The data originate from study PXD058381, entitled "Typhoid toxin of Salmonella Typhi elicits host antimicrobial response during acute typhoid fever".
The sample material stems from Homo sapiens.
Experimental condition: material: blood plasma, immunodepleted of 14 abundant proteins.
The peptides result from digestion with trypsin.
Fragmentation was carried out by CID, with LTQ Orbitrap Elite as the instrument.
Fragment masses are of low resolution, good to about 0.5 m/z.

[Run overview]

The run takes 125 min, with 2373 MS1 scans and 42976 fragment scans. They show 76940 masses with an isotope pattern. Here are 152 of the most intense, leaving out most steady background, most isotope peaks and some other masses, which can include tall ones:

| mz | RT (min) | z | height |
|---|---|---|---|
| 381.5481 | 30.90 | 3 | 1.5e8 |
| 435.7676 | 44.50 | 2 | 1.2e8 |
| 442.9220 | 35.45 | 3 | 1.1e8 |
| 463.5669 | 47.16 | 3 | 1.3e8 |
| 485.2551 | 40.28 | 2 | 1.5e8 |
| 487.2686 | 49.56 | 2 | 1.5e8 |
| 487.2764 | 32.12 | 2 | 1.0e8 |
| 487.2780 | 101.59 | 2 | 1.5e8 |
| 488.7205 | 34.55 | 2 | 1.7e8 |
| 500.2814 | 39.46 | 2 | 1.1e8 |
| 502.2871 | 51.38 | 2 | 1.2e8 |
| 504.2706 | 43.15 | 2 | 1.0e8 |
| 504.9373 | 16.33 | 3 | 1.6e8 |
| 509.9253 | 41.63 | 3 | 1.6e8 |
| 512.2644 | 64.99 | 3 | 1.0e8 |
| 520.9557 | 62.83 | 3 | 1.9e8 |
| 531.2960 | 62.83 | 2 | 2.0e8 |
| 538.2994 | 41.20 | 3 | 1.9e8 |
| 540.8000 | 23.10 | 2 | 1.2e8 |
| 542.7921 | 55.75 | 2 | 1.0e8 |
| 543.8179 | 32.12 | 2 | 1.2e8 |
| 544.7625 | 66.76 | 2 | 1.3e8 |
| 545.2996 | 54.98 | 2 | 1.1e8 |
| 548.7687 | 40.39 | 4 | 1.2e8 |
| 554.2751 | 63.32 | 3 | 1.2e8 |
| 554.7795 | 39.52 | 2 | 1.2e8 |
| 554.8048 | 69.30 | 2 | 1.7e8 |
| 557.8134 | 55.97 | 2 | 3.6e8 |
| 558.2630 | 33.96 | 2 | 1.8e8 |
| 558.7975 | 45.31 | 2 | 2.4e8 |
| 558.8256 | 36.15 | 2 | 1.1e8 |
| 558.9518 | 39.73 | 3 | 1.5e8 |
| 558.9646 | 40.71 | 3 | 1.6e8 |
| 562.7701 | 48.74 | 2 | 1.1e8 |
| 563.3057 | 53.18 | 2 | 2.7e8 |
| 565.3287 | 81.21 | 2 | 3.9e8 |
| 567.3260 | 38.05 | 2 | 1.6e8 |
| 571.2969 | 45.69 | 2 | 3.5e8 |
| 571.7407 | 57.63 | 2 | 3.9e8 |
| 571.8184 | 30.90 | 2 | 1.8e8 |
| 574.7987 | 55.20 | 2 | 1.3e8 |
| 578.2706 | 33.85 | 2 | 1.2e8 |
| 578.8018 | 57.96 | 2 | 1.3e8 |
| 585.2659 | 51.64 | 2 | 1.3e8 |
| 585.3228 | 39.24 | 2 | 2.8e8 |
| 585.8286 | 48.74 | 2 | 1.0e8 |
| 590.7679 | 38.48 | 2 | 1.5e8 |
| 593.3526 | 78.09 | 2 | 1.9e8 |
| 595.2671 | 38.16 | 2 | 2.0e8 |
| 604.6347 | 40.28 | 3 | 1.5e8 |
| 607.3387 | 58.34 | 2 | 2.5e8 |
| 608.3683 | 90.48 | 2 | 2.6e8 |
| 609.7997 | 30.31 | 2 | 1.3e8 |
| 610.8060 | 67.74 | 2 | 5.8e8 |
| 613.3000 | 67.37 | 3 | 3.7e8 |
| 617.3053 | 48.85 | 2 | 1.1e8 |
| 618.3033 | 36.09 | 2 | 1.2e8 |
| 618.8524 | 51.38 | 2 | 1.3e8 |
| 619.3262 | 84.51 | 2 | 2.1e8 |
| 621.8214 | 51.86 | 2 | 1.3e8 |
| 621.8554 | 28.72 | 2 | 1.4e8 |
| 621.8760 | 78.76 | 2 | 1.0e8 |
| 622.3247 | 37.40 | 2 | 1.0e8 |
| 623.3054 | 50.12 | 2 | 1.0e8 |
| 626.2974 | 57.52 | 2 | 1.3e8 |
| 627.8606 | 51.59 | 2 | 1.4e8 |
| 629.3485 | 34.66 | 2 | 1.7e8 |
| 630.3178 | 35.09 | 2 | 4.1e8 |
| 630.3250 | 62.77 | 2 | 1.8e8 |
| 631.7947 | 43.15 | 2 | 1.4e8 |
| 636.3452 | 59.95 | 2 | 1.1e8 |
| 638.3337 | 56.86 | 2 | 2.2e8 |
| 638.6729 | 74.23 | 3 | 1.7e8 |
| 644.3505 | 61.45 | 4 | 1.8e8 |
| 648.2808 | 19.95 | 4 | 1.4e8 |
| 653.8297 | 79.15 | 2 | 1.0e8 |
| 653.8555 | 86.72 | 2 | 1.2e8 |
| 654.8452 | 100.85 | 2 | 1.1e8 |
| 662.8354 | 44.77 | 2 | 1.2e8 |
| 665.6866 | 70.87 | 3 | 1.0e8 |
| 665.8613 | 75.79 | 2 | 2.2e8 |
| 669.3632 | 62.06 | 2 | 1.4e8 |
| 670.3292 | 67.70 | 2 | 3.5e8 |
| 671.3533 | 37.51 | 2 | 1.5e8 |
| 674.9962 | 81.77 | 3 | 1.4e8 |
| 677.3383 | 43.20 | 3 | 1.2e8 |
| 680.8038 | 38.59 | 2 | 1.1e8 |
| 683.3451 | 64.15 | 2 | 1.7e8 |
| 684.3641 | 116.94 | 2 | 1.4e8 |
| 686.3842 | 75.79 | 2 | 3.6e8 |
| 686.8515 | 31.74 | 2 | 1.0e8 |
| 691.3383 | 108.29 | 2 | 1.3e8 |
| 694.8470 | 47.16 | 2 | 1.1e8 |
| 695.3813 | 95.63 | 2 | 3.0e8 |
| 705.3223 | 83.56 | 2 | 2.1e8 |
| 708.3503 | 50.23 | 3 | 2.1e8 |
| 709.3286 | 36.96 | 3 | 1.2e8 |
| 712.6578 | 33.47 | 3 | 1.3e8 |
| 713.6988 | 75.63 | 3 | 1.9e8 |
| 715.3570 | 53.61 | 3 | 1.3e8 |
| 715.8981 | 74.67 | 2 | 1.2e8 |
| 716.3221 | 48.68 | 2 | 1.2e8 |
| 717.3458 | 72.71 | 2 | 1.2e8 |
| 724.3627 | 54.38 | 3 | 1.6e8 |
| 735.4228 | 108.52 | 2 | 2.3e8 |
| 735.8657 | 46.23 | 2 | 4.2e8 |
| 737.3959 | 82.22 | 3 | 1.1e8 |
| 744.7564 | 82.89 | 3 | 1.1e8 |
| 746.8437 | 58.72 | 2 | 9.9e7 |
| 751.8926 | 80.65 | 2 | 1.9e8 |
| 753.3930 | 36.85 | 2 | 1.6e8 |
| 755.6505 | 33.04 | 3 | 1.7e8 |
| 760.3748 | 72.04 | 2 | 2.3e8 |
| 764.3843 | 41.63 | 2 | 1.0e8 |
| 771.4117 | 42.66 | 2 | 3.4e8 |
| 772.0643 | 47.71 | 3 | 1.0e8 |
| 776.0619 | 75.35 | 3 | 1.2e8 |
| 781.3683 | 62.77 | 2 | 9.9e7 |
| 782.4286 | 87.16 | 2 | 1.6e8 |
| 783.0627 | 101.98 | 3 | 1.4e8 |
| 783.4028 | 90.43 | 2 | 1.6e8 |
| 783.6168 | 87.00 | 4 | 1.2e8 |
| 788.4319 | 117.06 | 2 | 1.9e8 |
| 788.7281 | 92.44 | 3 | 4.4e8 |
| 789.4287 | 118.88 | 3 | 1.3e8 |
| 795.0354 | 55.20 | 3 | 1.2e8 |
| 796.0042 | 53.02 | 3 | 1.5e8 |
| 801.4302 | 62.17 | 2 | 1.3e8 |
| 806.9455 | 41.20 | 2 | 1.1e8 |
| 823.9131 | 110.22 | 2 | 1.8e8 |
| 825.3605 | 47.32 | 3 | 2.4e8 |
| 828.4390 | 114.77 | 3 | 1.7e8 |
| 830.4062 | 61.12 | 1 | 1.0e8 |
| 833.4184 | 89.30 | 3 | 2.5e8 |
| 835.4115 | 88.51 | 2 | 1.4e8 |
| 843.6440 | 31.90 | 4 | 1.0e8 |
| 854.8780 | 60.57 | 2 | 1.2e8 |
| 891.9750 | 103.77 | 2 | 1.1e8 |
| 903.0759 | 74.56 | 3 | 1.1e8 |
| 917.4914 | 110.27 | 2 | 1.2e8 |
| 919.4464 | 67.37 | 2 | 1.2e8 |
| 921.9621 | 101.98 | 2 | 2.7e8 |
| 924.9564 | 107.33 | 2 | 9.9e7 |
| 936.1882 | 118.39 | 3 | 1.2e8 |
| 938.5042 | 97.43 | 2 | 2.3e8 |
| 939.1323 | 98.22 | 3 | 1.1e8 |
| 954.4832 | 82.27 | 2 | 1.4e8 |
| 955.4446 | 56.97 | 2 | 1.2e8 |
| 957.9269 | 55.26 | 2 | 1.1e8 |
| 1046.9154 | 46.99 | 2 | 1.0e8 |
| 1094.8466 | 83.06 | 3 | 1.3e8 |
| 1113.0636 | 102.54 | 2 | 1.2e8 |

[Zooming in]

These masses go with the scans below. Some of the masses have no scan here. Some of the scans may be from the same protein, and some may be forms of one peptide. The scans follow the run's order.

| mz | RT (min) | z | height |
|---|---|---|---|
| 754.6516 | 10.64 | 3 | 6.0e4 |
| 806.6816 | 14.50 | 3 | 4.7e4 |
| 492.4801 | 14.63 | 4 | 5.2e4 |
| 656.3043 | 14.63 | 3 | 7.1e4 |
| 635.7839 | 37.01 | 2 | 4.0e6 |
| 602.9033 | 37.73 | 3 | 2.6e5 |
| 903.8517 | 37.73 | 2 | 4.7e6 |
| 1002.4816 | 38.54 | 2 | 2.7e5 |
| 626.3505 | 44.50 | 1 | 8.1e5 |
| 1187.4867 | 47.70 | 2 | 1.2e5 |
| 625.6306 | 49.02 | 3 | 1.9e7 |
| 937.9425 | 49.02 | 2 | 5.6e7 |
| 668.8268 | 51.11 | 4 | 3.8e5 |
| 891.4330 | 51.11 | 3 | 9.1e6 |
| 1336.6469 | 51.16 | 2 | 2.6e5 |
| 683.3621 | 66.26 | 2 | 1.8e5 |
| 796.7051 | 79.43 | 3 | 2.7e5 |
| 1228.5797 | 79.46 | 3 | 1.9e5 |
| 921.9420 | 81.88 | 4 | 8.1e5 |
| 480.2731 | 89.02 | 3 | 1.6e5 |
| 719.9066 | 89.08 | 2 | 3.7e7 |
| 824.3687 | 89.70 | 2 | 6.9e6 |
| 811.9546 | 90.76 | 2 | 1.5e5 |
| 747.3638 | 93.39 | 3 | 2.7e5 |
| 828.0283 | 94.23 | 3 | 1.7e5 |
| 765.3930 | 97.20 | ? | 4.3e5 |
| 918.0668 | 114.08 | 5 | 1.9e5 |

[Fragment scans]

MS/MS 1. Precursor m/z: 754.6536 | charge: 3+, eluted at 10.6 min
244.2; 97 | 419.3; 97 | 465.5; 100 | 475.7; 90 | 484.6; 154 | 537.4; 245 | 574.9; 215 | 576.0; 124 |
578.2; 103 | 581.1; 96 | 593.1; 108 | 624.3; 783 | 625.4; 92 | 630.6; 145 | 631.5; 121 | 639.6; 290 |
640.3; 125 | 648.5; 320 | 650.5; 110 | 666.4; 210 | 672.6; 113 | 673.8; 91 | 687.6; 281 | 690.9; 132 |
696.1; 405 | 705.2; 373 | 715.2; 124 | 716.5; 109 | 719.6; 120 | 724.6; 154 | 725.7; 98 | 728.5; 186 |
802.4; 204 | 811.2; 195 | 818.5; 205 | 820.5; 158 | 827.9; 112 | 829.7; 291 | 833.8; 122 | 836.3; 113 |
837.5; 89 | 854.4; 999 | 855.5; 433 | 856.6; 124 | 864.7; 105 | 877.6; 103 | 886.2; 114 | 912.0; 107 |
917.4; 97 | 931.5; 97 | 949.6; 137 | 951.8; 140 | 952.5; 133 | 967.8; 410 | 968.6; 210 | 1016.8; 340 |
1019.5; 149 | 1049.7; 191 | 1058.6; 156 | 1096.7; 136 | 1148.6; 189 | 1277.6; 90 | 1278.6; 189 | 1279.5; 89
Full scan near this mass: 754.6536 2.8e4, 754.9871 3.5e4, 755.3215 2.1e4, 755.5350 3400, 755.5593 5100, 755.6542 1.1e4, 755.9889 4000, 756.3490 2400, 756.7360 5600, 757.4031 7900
Best candidate: ETTC(+57.02)SKESNEELTESC(+57.02)ETK (0.99)
Explained peaks: 484.6: y8²⁺, 537.4: y4, 574.9: b10-H2O²⁺, 624.3: y5, 625.4: y5 13C, 648.5: b11²⁺, 696.1: b12-H2O²⁺, 705.2: b12²⁺, 818.5: b7-H2O, 854.4: y7, 855.5: y7 13C, 886.2: y15²⁺, 949.6: y8-H2O, 967.8: y8, 968.6: y8 13C, 1016.8: y17²⁺, 1019.5: b9-H2O, 1049.7: b18-H2O²⁺, 1096.7: y9, 1148.6: b10-H2O, 1277.6: b11-H2O

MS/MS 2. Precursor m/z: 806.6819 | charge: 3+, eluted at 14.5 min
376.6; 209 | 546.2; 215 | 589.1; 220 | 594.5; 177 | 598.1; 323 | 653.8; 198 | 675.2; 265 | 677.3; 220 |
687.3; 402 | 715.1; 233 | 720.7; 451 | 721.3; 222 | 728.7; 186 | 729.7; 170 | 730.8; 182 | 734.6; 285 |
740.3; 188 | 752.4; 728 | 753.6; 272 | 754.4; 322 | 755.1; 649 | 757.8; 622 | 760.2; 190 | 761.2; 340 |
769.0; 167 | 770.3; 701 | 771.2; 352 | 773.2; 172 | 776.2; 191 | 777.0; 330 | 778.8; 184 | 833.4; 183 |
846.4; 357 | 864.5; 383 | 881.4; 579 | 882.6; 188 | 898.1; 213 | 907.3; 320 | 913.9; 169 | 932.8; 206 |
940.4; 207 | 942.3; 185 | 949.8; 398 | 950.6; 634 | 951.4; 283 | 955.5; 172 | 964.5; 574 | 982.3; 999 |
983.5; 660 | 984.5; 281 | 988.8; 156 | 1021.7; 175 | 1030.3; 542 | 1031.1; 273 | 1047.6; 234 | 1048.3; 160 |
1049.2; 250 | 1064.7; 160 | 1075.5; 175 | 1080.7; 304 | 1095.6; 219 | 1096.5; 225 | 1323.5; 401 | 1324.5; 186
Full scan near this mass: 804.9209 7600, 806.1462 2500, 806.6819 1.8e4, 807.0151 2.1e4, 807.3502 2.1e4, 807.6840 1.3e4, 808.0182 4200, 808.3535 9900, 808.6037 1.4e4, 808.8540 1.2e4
Best candidate: (+27.99)-ETTC(+57.02)SKESNEELTESC(+57.02)ETKK (0.85); or something else (0.15)
Explained peaks: 598.1: b10²⁺, 677.3: y11²⁺, 687.3: y17³⁺, 720.7: y18³⁺, 734.6: y12²⁺, 752.4: y6, 753.6: y6 13C, 754.4: y19³⁺, 846.4: b7-H2O, 881.4: y7, 882.6: y7 13C, 949.8: y16²⁺, 982.3: y8, 983.5: y8 13C, 1030.3: y17²⁺, 1080.7: y18²⁺, 1095.6: y9, 1323.5: b11, 1324.5: b11 13C

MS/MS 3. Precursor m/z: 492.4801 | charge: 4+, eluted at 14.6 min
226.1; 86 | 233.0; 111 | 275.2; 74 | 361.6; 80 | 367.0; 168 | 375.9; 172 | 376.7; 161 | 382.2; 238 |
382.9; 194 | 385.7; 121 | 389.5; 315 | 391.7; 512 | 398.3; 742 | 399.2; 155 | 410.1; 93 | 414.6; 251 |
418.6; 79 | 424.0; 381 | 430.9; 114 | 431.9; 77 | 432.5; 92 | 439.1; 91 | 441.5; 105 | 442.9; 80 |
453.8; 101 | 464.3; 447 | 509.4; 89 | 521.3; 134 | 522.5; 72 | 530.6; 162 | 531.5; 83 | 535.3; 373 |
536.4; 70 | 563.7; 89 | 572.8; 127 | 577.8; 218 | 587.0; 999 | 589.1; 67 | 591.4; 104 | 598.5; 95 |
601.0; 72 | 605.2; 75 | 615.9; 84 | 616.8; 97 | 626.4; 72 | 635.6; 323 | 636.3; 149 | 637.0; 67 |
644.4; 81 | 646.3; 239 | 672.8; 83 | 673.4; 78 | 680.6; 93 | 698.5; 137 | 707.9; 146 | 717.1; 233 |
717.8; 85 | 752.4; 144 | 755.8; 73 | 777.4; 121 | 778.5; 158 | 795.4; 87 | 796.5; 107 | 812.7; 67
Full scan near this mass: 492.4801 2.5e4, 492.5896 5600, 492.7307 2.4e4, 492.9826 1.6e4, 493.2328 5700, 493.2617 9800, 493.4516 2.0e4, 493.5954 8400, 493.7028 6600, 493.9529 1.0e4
Best candidate: MATHQKDC(+57.02)SLPYATESK (0.99)
Explained peaks: 391.7: b10³⁺, 398.3: y7²⁺, 424.0: b11³⁺, 464.3: y4, 530.6: b9²⁺, 535.3: y5, 536.4: y5 13C, 587.0: b10²⁺, 589.1: y15³⁺, 626.4: b11-H2O²⁺, 635.6: b11²⁺, 698.5: y6, 717.1: b12²⁺, 752.4: b13²⁺, 795.4: y7

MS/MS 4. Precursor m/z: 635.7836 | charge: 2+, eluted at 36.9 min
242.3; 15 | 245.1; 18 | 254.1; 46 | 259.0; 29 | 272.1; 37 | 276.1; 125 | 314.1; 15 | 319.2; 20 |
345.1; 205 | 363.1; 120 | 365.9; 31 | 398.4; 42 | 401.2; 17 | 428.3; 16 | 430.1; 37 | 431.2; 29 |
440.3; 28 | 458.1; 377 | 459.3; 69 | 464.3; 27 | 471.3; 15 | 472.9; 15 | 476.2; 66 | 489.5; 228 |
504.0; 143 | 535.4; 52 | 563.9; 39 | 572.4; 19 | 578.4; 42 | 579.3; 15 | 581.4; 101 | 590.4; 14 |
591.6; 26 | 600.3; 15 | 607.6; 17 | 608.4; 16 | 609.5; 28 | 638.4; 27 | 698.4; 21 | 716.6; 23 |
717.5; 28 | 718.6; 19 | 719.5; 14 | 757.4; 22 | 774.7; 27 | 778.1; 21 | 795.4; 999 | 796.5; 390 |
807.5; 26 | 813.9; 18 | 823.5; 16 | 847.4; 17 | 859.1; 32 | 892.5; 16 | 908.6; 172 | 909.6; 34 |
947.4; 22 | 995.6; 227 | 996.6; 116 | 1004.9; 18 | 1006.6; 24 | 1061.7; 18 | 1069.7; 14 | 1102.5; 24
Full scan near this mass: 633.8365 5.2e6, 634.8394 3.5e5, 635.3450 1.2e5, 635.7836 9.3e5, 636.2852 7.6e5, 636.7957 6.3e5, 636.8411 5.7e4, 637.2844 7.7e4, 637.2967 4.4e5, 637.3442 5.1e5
Compared with scan 3, the neutral mass is about 696.34 Da lighter. Recurring here: that scan's y4, y5, y6, y7 and y7²⁺.
Best candidate: DC(+57.02)SLPYATESK (0.99)
Explained peaks: 276.1: b2, 345.1: b3-H2O, 363.1: b3 or y3, 398.4: y7²⁺, 458.1: b4-H2O, 459.3: b4-H2O 13C, 464.3: y4, 476.2: b4, 489.5: y9-H2O²⁺, 535.4: y5, 578.4: y10²⁺, 698.4: y6, 795.4: y7, 796.5: y7 13C, 807.5: b7, 908.6: y8, 909.6: y8 13C, 995.6: y9, 996.6: y9 13C

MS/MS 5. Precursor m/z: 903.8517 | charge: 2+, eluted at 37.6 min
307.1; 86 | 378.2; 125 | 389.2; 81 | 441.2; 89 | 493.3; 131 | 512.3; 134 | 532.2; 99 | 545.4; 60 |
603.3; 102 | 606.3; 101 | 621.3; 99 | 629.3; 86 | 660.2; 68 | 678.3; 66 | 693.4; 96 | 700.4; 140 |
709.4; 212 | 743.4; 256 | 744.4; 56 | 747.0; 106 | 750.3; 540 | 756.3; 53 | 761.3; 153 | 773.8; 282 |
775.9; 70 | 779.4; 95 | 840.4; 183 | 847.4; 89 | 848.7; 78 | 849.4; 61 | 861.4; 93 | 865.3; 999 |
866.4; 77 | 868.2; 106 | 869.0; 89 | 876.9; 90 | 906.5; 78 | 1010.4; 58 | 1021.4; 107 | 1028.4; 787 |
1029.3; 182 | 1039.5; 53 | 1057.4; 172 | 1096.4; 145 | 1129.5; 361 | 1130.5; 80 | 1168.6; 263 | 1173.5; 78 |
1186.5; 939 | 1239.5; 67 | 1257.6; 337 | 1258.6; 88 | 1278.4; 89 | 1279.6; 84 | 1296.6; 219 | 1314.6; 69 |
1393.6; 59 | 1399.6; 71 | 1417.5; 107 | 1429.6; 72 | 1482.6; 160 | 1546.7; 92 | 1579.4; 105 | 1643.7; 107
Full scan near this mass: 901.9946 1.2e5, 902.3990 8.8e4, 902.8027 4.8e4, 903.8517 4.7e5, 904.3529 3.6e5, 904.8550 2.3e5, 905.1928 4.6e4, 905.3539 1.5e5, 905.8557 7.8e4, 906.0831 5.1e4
Best candidate: EMEC(+57.02)AGTYDGSIDAC(+57.02)K (0.99)
Explained peaks: 307.1: y2, 378.2: y3, 493.3: y4, 532.2: b4-H2O, 603.3: b5-H2O, 606.3: y5, 621.3: b5, 629.3: y12²⁺, 660.2: b6-H2O, 678.3: b6, 693.4: y6, 700.4: y13-H2O²⁺, 709.4: y13²⁺, 750.3: y7, 761.3: b7-H2O, 773.8: y14²⁺, 779.4: b7, 847.4: y8-H2O, 865.3: y8, 866.4: y8 13C, 1010.4: y9-H2O, 1028.4: y9, 1029.3: y9 13C, 1039.5: b9-H2O, 1057.4: b9, 1096.4: b10-H2O, 1129.5: y10, 1130.5: y10 13C, 1168.6: y11-H2O, 1173.5: a11, 1186.5: y11, 1239.5: y12-H2O, 1257.6: y12, 1258.6: y12 13C, 1296.6: b12-H2O, 1314.6: b12, 1399.6: y13-H2O, 1417.5: y13, 1429.6: b13, 1482.6: b14-H2O, 1546.7: y14

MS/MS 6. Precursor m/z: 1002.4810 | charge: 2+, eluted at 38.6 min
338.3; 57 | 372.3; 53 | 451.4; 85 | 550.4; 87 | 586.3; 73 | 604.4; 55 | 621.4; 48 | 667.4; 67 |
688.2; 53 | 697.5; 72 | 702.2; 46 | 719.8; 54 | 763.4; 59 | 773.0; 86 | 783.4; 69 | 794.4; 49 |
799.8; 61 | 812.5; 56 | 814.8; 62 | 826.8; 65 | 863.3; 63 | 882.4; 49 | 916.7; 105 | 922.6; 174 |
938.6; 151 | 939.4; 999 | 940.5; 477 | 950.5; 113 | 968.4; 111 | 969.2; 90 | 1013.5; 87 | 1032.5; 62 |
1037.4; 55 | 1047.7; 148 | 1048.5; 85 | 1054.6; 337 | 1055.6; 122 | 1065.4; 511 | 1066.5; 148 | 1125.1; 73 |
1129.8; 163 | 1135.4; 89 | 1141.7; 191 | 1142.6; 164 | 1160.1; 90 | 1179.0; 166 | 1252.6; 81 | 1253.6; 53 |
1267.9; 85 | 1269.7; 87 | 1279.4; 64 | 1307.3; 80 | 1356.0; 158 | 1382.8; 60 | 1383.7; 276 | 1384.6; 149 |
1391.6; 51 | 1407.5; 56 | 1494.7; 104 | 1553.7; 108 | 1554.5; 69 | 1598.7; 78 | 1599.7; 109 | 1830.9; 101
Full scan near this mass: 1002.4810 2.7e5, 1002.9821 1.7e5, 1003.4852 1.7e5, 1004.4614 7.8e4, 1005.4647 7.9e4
Best candidate: KYNSQNQSN(+0.98)NQFVLYR (0.98)
Explained peaks: 338.3: y2, 451.4: y3, 550.4: y4, 604.4: b5-NH3, 621.4: b5, 697.5: y5, 863.3: b7, 922.6: y7-NH3, 938.6: y15²⁺, 939.4: y7, 940.5: y7 13C, 950.5: b8, 1054.6: y8, 1055.6: y8 13C, 1065.4: b9, 1066.5: b9 13C, 1141.7: y9, 1142.6: y9 13C, 1252.6: y10-NH3, 1253.6: y10-NH3 13C, 1269.7: y10, 1383.7: y11, 1384.6: y11 13C, 1494.7: y12-NH3, 1553.7: b13, 1598.7: y13

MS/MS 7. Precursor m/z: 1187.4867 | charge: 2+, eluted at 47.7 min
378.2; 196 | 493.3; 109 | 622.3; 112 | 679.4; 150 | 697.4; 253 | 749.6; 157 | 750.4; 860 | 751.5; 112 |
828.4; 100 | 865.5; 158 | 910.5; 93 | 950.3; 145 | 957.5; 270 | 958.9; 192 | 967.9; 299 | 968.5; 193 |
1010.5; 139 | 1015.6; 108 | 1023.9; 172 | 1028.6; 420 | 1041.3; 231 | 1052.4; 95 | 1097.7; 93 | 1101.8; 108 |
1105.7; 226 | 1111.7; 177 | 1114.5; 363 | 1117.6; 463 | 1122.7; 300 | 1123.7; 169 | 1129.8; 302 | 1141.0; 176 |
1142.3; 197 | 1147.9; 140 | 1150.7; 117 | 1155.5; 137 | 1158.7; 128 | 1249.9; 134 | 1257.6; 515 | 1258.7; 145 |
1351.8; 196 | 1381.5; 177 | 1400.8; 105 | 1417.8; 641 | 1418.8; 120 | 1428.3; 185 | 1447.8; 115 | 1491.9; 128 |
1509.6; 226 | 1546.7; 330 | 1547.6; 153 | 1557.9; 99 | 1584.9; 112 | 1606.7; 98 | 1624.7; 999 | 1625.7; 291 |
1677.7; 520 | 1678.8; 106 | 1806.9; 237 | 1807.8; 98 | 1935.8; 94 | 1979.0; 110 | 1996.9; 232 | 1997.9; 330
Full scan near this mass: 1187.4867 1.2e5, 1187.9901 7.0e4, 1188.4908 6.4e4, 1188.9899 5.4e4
Compared with scan 5, the neutral mass is about 567.27 Da heavier. Recurring here: scan 5's y4, y7, y8, y9, y10, y12, y13 and y14. Shifted by that mass: scan 5's b9 to 1624.7 (b13 here), b13 to 1996.9 (b17 here).
Best candidate: FYEKEMEC(+57.02)AGTYDGSIDAC(+57.02)K (0.99)
Explained peaks: 378.2: y3, 493.3: y4, 679.4: b5-H2O, 697.4: b5, 750.4: y7, 751.5: y7 13C, 828.4: b6, 865.5: y8, 957.5: b7, 967.9: y17²⁺, 1010.5: y9-H2O, 1028.6: y9, 1117.6: b8, 1129.8: y10, 1257.6: y12, 1258.7: y12 13C, 1417.8: y13, 1418.8: y13 13C, 1509.6: b12, 1546.7: y14, 1547.6: y14 13C, 1606.7: b13-H2O, 1624.7: b13, 1625.7: b13 13C, 1677.7: y15, 1678.8: y15 13C, 1806.9: y16, 1807.8: y16 13C, 1996.9: b17, 1997.9: b17 13C

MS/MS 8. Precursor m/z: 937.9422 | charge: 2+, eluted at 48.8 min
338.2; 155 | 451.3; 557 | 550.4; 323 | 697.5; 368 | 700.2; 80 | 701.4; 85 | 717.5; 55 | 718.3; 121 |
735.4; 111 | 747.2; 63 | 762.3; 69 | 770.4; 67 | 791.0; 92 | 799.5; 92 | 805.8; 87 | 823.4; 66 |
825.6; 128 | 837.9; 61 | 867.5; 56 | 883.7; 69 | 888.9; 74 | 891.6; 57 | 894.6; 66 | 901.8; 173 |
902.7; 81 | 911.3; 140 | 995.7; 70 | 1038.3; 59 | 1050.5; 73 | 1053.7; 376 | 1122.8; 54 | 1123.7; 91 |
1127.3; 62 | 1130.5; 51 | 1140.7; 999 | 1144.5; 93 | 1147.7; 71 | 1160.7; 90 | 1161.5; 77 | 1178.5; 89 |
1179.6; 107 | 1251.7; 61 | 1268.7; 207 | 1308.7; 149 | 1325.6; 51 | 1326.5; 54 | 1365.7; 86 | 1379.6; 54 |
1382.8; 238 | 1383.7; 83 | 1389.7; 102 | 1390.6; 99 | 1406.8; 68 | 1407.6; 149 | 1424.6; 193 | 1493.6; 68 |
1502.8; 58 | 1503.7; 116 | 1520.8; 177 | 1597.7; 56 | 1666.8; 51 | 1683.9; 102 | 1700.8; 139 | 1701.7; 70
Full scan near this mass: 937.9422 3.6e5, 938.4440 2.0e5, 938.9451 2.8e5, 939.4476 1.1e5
Against scan 6, the neutral mass is about 129.08 Da lighter. The peaks in common include that scan's y2, y3, y4 and y5. Moved by the same mass: scan 6's b13 to 1424.6 (b12 here), y10 to 1140.7 (y9 here).
Best candidate: YNSQNQSNNQFVLYR (0.99)
Explained peaks: 338.2: y2, 451.3: y3, 550.4: y4, 697.5: y5, 718.3: b6-NH3, 735.4: b6, 799.5: y13²⁺, 825.6: y6, 1050.5: b9, 1053.7: y8, 1140.7: y9, 1178.5: b10, 1251.7: y10-NH3, 1268.7: y10, 1325.6: b11, 1365.7: y11-NH3, 1382.8: y11, 1383.7: y11 13C, 1406.8: b12-H2O, 1407.6: b12-NH3, 1424.6: b12, 1520.8: b13-NH3, 1700.8: b14, 1701.7: b14 13C

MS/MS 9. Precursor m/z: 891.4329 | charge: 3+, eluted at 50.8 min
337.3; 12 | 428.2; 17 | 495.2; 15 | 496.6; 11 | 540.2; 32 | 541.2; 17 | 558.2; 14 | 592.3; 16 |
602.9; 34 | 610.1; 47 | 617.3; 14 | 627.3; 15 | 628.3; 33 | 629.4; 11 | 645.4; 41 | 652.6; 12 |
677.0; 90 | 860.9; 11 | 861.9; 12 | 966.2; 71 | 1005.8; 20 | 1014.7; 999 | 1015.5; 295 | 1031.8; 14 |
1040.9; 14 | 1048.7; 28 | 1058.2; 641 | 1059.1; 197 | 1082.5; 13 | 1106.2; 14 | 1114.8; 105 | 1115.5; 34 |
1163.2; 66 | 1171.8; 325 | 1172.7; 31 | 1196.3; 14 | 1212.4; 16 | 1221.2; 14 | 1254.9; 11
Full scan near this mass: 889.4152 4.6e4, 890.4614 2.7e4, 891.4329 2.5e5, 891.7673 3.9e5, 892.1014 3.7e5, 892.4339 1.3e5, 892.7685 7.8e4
Best candidate: GSSVNLSPPLEQC(+57.02)VPDRGQQYQGR (0.90)
Explained peaks: 540.2: b6-H2O, 602.9: y10²⁺, 628.3: b7-NH3, 629.4: b7-NH3 13C, 645.4: b7, 677.0: y17³⁺ or b13-NH3²⁺, 966.2: y16²⁺, 1005.8: y17-H2O²⁺, 1014.7: y17²⁺, 1058.2: y18²⁺, 1114.8: y19²⁺, 1171.8: y20²⁺

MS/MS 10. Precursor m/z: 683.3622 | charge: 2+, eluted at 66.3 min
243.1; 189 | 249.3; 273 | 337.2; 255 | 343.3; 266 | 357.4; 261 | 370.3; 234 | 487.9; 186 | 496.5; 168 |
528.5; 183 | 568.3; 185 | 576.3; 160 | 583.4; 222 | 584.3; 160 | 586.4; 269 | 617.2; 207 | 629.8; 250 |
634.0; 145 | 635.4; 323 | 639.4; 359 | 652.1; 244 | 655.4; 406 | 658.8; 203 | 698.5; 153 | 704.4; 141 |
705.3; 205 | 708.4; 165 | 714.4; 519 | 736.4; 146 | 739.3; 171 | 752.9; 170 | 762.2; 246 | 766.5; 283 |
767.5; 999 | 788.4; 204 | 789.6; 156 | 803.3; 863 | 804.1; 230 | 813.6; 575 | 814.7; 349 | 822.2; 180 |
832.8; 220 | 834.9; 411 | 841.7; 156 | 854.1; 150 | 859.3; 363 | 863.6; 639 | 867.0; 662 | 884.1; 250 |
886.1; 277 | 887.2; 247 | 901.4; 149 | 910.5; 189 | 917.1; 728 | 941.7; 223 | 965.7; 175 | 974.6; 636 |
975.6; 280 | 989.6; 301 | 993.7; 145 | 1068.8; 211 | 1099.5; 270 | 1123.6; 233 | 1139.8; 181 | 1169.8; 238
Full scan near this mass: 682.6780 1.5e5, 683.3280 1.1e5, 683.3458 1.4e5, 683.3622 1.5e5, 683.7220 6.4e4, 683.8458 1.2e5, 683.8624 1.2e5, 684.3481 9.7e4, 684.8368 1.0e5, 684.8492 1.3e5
Best candidate: FYNQVS(+27.99)TPLLR (0.25); or FYNQVST(+27.99)PLLR (0.05); or something else (0.70)
Localization is not certain.
Explained peaks (first sequence): 528.5: y9²⁺, 714.4: y6, 767.5: b6, 813.6: y7, 814.7: y7 13C, 941.7: y8, 965.7: b8

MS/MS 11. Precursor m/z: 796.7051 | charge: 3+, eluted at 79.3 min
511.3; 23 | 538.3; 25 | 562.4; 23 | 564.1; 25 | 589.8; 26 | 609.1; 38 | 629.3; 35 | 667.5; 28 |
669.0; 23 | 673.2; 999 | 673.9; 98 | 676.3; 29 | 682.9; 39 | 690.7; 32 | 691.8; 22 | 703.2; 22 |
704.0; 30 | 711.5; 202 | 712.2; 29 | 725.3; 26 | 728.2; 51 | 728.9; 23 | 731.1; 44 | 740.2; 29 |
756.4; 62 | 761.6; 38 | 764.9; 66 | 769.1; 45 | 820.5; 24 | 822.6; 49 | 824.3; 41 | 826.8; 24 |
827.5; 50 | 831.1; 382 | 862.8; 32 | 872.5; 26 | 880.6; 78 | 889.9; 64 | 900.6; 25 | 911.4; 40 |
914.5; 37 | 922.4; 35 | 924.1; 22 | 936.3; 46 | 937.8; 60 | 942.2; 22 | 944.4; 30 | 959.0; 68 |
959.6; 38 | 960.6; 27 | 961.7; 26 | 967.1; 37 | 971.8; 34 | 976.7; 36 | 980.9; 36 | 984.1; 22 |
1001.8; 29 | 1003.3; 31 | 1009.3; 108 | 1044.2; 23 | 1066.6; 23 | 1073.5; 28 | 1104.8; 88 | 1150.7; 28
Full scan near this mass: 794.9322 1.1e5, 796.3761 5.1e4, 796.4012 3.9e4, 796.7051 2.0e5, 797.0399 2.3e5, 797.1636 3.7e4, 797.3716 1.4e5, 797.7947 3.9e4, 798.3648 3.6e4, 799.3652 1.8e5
Best candidate: C(+39.99)LDPC(+57.02)VVSEENMNKNNIQLK (0.70); or something else (0.30)
Explained peaks: 629.3: b5, 673.2: y17³⁺ or y11²⁺, 711.5: y6-H2O or y18³⁺, 827.5: b7, 831.1: y14²⁺, 914.5: b8, 971.8: y8, 1009.3: y17²⁺

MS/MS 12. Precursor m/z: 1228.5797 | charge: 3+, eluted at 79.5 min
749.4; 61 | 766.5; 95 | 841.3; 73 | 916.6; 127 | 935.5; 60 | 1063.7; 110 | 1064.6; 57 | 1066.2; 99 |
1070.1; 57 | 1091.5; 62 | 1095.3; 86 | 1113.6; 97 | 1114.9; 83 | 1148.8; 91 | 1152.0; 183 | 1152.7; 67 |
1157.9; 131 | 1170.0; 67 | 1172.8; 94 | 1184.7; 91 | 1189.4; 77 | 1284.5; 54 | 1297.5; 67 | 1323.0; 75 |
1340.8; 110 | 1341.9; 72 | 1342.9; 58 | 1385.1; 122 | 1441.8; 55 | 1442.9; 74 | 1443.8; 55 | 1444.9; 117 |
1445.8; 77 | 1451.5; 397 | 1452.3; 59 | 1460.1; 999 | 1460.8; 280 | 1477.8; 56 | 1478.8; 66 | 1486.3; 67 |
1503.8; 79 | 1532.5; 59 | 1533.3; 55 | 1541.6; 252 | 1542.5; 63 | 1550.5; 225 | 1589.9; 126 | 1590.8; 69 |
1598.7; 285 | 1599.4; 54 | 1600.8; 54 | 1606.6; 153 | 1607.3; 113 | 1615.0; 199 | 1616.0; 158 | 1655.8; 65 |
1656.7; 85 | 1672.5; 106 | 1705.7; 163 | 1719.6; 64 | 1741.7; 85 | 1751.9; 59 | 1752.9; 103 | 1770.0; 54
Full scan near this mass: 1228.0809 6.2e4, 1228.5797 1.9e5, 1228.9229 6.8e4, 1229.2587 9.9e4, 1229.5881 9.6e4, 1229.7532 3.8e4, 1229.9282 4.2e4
Best candidate: NVQFNYPHTSVTDVTQNNFHNYFGGSEIVVAGK (0.90)
Explained peaks: 749.4: b6-NH3, 766.5: b6, 916.6: y10 or b16²⁺, 1063.7: y11, 1064.6: y11 13C, 1066.2: y29³⁺, 1095.3: b19-H2O²⁺, 1148.8: y21²⁺, 1157.9: y31³⁺, 1172.8: b20²⁺, 1340.8: y13, 1341.9: y13 13C, 1385.1: b23²⁺, 1441.8: b25²⁺, 1460.1: y27²⁺, 1460.8: y14-NH3, 1477.8: y14, 1503.8: b13, 1541.6: y28²⁺, 1598.7: y29²⁺, 1606.6: b28²⁺, 1655.8: b29²⁺, 1705.7: b30²⁺

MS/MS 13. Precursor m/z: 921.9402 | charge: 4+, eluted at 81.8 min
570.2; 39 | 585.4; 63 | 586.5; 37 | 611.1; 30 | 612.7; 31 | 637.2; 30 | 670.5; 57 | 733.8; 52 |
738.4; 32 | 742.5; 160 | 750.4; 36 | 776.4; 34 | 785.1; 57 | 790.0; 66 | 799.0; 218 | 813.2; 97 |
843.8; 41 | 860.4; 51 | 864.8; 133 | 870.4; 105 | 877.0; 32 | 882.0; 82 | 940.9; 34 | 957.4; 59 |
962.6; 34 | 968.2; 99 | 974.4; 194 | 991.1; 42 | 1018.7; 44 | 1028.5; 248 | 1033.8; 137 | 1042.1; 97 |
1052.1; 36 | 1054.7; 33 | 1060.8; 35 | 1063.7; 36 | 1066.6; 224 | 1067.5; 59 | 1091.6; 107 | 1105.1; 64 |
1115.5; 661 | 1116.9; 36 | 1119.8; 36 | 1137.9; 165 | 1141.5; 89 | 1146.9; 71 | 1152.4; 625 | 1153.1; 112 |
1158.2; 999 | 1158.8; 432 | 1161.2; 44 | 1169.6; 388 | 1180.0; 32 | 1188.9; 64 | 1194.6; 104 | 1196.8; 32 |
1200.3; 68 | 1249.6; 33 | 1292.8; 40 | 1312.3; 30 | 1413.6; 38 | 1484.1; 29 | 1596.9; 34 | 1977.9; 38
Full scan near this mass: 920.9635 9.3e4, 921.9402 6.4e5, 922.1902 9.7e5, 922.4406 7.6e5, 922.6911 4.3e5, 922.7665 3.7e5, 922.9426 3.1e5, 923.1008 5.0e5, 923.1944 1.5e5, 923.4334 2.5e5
Best candidate: NVQFNYPHTSVTDVTQNNFHN(+0.98)YFGGSEIVVAGK (0.40); or NVQFNYPHTSVTDVTQNN(+0.98)FHNYFGGSEIVVAGK (0.35); or NVQFNYPHTSVTDVTQN(+0.98)NFHNYFGGSEIVVAGK (0.10); or something else (0.15)
Localization is not certain.
Explained peaks (first sequence): 585.4: b5-H2O, 813.2: y15²⁺, 870.4: y16²⁺, 968.2: y27-H2O³⁺ or y27-NH3³⁺, 1028.5: y28³⁺, 1033.8: b27³⁺ or y19-NH3²⁺, 1042.1: y19²⁺, 1063.7: y11, 1066.6: y29³⁺, 1091.6: y20²⁺, 1115.5: y30³⁺, 1137.9: b30³⁺, 1158.2: y31³⁺, 1292.8: y24²⁺, 1413.6: b24²⁺

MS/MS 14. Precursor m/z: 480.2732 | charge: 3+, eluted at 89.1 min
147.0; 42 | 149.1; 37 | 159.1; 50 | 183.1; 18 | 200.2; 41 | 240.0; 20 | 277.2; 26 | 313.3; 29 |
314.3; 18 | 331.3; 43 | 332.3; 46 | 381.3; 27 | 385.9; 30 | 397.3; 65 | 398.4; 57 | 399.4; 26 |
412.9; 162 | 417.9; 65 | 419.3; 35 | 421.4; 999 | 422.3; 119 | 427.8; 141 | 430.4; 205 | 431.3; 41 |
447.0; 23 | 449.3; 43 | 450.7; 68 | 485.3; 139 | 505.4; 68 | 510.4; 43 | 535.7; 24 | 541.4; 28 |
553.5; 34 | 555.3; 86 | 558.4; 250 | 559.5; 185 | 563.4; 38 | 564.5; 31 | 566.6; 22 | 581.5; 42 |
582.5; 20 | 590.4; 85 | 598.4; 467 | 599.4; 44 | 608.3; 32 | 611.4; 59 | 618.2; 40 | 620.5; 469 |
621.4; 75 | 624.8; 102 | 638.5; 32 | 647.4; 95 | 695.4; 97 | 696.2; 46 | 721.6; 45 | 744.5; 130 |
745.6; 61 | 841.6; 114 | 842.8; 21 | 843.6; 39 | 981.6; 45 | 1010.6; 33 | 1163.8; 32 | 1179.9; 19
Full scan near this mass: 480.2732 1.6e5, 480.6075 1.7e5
Best candidate: AQLGDLPWQVAIK (0.99)
Explained peaks: 159.1: imm W, 183.1: b2-NH3, 200.2: b2, 331.3: y3, 421.4: y7²⁺, 430.4: y4, 431.3: y4 13C, 485.3: b5, 505.4: b9²⁺, 541.4: y5-NH3, 558.4: y5, 590.4: b11²⁺, 598.4: b6, 599.4: b6 13C, 620.5: y11²⁺, 695.4: b7, 696.2: b7 13C, 744.5: y6, 745.6: y6 13C, 841.6: y7, 842.8: y7 13C

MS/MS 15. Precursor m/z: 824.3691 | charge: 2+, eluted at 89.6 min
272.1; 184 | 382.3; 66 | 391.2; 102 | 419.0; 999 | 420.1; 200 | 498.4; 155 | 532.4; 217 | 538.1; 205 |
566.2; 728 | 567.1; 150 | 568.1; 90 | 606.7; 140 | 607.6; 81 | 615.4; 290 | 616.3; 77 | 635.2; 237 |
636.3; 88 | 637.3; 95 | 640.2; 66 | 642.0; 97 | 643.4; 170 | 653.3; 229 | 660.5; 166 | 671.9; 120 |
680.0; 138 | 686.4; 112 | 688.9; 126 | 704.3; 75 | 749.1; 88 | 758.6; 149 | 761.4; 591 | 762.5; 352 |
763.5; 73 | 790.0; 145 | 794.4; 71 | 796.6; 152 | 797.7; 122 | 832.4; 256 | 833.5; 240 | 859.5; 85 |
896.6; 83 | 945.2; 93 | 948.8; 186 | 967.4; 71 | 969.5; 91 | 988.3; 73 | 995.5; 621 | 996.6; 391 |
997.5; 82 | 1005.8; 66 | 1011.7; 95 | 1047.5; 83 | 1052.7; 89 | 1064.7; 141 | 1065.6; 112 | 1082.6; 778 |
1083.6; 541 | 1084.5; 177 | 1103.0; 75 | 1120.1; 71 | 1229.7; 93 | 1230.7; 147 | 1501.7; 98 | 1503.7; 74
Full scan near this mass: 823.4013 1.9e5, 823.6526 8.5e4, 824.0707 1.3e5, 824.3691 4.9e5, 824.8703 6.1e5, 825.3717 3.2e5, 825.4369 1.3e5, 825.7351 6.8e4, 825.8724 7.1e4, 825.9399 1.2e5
Best candidate: C(+39.99)QFFSYATQTFHK (0.75); or something else (0.25)
Explained peaks: 272.1: b2, 391.2: a3, 419.0: b3, 420.1: b3 13C, 498.4: y8²⁺, 532.4: y4, 566.2: b4, 567.1: b4 13C, 615.4: y10²⁺, 635.2: b5-H2O, 643.4: y5-NH3, 653.3: b5, 660.5: y5, 680.0: y11-H2O²⁺, 688.9: y11²⁺, 761.4: y6, 762.5: y6 13C, 832.4: y7, 988.3: b8, 995.5: y8, 996.6: y8 13C, 1082.6: y9, 1083.6: y9 13C, 1229.7: y10, 1501.7: b12

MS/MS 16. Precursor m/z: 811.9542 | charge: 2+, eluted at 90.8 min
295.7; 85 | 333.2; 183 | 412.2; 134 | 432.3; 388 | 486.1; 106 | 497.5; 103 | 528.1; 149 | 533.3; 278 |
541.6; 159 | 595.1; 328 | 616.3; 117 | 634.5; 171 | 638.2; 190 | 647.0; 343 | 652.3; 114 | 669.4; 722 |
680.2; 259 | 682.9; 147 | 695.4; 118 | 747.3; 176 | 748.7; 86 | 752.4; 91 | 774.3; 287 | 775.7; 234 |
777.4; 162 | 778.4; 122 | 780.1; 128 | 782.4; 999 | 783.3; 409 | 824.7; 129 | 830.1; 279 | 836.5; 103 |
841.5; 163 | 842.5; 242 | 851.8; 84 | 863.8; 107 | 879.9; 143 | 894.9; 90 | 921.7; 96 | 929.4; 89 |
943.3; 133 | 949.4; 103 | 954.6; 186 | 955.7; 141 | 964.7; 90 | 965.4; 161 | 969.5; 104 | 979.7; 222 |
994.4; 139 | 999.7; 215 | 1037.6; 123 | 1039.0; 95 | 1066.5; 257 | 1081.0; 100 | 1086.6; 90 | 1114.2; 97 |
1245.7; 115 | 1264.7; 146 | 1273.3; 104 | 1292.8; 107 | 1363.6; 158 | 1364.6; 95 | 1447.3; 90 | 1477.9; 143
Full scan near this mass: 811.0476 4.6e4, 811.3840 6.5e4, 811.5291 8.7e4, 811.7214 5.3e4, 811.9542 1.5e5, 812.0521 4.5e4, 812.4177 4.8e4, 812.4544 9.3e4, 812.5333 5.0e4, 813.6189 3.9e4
Compared with scan 14, the neutral mass is about 184.10 Da heavier. The peaks in common include that scan's y7. Shifted by that mass: that scan's b5 to 669.4 (b6 here), b6 to 782.4 (b7 here).
Best candidate: (+27.99)-RAQLGDLPWQVAIK (0.50); or something else (0.50)
Explained peaks: 647.0: b11²⁺, 652.3: b6-NH3, 669.4: b6, 782.4: b7, 783.3: b7 13C, 841.5: y7, 954.6: y8, 955.7: y8 13C, 1264.7: a11, 1292.8: b11, 1363.6: b12, 1364.6: b12 13C

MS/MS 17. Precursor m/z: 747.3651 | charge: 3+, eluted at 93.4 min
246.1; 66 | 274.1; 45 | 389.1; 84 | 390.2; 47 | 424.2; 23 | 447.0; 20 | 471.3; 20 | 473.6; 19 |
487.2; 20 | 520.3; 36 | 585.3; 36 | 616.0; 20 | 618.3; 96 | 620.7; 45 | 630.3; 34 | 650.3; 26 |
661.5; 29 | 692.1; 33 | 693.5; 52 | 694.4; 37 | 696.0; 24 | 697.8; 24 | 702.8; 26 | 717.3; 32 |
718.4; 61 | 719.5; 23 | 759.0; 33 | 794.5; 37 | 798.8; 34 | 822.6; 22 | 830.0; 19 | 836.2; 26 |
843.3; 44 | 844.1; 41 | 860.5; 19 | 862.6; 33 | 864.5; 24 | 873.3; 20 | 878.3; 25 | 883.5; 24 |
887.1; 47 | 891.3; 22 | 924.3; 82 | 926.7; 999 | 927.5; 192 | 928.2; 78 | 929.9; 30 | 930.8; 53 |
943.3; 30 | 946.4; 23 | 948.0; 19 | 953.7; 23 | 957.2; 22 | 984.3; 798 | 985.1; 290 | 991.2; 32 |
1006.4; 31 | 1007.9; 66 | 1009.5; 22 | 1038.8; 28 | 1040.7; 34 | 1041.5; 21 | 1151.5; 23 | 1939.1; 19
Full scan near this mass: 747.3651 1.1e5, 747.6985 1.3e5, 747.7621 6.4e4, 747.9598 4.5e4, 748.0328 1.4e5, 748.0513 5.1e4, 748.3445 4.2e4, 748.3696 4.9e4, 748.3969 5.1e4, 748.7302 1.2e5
Best candidate: C(+57.02)LDPC(+57.02)VISQEIMEKYNIK (0.90)
Explained peaks: 246.1: a2, 274.1: b2, 389.1: b3, 618.3: y15³⁺ or a5, 692.1: y11²⁺, 717.3: a6, 794.5: y6, 926.7: y15²⁺, 984.3: y16²⁺, 991.2: b16²⁺, 1040.7: y17²⁺

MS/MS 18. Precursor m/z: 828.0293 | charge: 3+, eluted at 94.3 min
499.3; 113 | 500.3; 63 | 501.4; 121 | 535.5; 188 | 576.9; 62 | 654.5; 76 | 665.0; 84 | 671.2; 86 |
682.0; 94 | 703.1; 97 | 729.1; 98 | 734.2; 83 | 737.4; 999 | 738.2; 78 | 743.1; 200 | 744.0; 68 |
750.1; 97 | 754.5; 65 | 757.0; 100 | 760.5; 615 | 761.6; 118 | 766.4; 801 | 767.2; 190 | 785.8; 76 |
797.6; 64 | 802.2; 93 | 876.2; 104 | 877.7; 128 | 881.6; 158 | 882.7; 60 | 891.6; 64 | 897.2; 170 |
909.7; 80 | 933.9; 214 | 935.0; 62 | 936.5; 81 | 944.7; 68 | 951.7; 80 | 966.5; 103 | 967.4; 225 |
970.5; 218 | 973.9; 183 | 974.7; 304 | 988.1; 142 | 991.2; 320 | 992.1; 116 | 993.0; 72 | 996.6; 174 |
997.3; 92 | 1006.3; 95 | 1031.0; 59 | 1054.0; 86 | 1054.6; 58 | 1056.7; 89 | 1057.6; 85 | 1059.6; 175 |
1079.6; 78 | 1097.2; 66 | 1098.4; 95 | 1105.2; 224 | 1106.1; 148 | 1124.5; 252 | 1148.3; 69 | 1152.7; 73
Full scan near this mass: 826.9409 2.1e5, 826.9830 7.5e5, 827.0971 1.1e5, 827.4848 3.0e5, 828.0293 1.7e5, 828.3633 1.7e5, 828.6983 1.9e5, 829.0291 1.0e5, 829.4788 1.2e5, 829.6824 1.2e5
Best candidate: ADSPMDDFFQC(+57.02)VN(+0.98)GKYISQMK (0.80); or something else (0.20)
Explained peaks: 535.5: y13³⁺ or y9²⁺, 665.0: y11²⁺, 729.1: y12²⁺, 737.4: y18³⁺, 766.4: y19³⁺, 876.2: y14²⁺, 933.9: y15²⁺, 936.5: y8-H2O, 991.2: y16²⁺, 1056.7: y17²⁺, 1105.2: y18²⁺

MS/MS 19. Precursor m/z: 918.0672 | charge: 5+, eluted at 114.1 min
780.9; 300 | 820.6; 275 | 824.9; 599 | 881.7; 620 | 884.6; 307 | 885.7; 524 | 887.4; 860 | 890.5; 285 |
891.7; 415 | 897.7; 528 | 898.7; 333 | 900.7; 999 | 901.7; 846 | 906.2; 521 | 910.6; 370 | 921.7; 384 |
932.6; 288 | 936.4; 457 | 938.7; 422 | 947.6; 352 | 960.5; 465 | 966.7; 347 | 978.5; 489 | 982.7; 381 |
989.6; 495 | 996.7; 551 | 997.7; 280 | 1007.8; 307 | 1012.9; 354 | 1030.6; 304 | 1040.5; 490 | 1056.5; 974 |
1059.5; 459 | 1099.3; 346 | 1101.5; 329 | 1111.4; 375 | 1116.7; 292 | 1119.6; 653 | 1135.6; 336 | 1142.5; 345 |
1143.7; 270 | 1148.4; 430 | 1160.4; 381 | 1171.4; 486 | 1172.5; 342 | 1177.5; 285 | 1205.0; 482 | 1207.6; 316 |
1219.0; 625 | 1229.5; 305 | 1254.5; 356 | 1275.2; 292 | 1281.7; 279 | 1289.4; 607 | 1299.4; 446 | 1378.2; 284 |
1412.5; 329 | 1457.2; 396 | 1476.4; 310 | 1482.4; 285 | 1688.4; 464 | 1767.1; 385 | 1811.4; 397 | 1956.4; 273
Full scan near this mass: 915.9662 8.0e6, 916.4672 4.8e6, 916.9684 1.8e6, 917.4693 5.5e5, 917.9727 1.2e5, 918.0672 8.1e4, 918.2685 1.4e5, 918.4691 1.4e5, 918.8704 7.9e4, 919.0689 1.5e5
Best candidate: unknown

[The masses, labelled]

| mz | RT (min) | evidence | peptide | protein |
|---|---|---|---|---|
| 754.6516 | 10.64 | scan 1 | ETTC(+57.02)SKESNEELTESC(+57.02)ETK | KNG1 |
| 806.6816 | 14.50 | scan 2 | (+27.99)-ETTC(+57.02)SKESNEELTESC(+57.02)ETKK | KNG1 |
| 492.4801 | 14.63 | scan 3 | MATHQKDC(+57.02)SLPYATESK | FBLN1 |
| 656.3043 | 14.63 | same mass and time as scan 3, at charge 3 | MATHQKDC(+57.02)SLPYATESK | FBLN1 |
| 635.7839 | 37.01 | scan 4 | DC(+57.02)SLPYATESK | FBLN1 |
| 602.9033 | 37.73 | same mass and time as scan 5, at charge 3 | EMEC(+57.02)AGTYDGSIDAC(+57.02)K | CFI |
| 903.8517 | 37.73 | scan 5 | EMEC(+57.02)AGTYDGSIDAC(+57.02)K | CFI |
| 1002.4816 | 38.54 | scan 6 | KYNSQNQSN(+0.98)NQFVLYR | KNG1 |
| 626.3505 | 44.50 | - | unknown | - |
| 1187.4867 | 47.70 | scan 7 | FYEKEMEC(+57.02)AGTYDGSIDAC(+57.02)K | CFI |
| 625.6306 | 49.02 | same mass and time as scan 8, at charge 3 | YNSQNQSNNQFVLYR | KNG1 |
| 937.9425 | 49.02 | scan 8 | YNSQNQSNNQFVLYR | KNG1 |
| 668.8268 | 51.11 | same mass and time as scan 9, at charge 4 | GSSVNLSPPLEQC(+57.02)VPDRGQQYQGR | F2 |
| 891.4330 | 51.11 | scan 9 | GSSVNLSPPLEQC(+57.02)VPDRGQQYQGR | F2 |
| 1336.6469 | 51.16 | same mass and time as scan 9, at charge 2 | GSSVNLSPPLEQC(+57.02)VPDRGQQYQGR | F2 |
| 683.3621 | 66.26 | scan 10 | FYNQVS(+27.99)TPLLR (only a guess) | ITIH2, if the peptide is right |
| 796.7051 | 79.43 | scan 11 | C(+39.99)LDPC(+57.02)VVSEENMNKNNIQLK (uncertain) | CFHR5, if the peptide is right |
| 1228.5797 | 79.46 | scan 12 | NVQFNYPHTSVTDVTQNNFHNYFGGSEIVVAGK | ITIH2 |
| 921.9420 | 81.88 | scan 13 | NVQFNYPHTSVTDVTQNNFHN(+0.98)YFGGSEIVVAGK (site uncertain) | ITIH2 |
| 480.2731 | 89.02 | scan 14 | AQLGDLPWQVAIK | CFI |
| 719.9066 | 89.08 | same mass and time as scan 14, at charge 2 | AQLGDLPWQVAIK | CFI |
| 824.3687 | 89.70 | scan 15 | C(+39.99)QFFSYATQTFHK (uncertain) | KLKB1, if the peptide is right |
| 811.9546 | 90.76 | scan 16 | (+27.99)-RAQLGDLPWQVAIK (uncertain) | CFI, if the peptide is right |
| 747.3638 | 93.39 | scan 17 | C(+57.02)LDPC(+57.02)VISQEIMEKYNIK | CFHR2 |
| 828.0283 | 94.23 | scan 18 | ADSPMDDFFQC(+57.02)VN(+0.98)GKYISQMK (uncertain) | CFI, if the peptide is right |
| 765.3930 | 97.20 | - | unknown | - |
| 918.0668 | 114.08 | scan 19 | unknown | - |

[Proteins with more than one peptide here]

- Scans 1, 2, 6 and 8: 4 peptides of Kininogen-1 (KNG1, P01042). These scans cover residues 43-58 and 325-344 of its 644 residues.
- Scans 3 and 4: 2 peptides of Fibulin-1 (FBLN1, P23142). These scans cover residues 43-59 of its 703 residues.
- Scans 5, 7 and 14: 3 peptides of Complement factor I (CFI, P05156). These scans cover residues 346-358 and 503-522 of its 583 residues. Scans 16 and 18 may belong here too.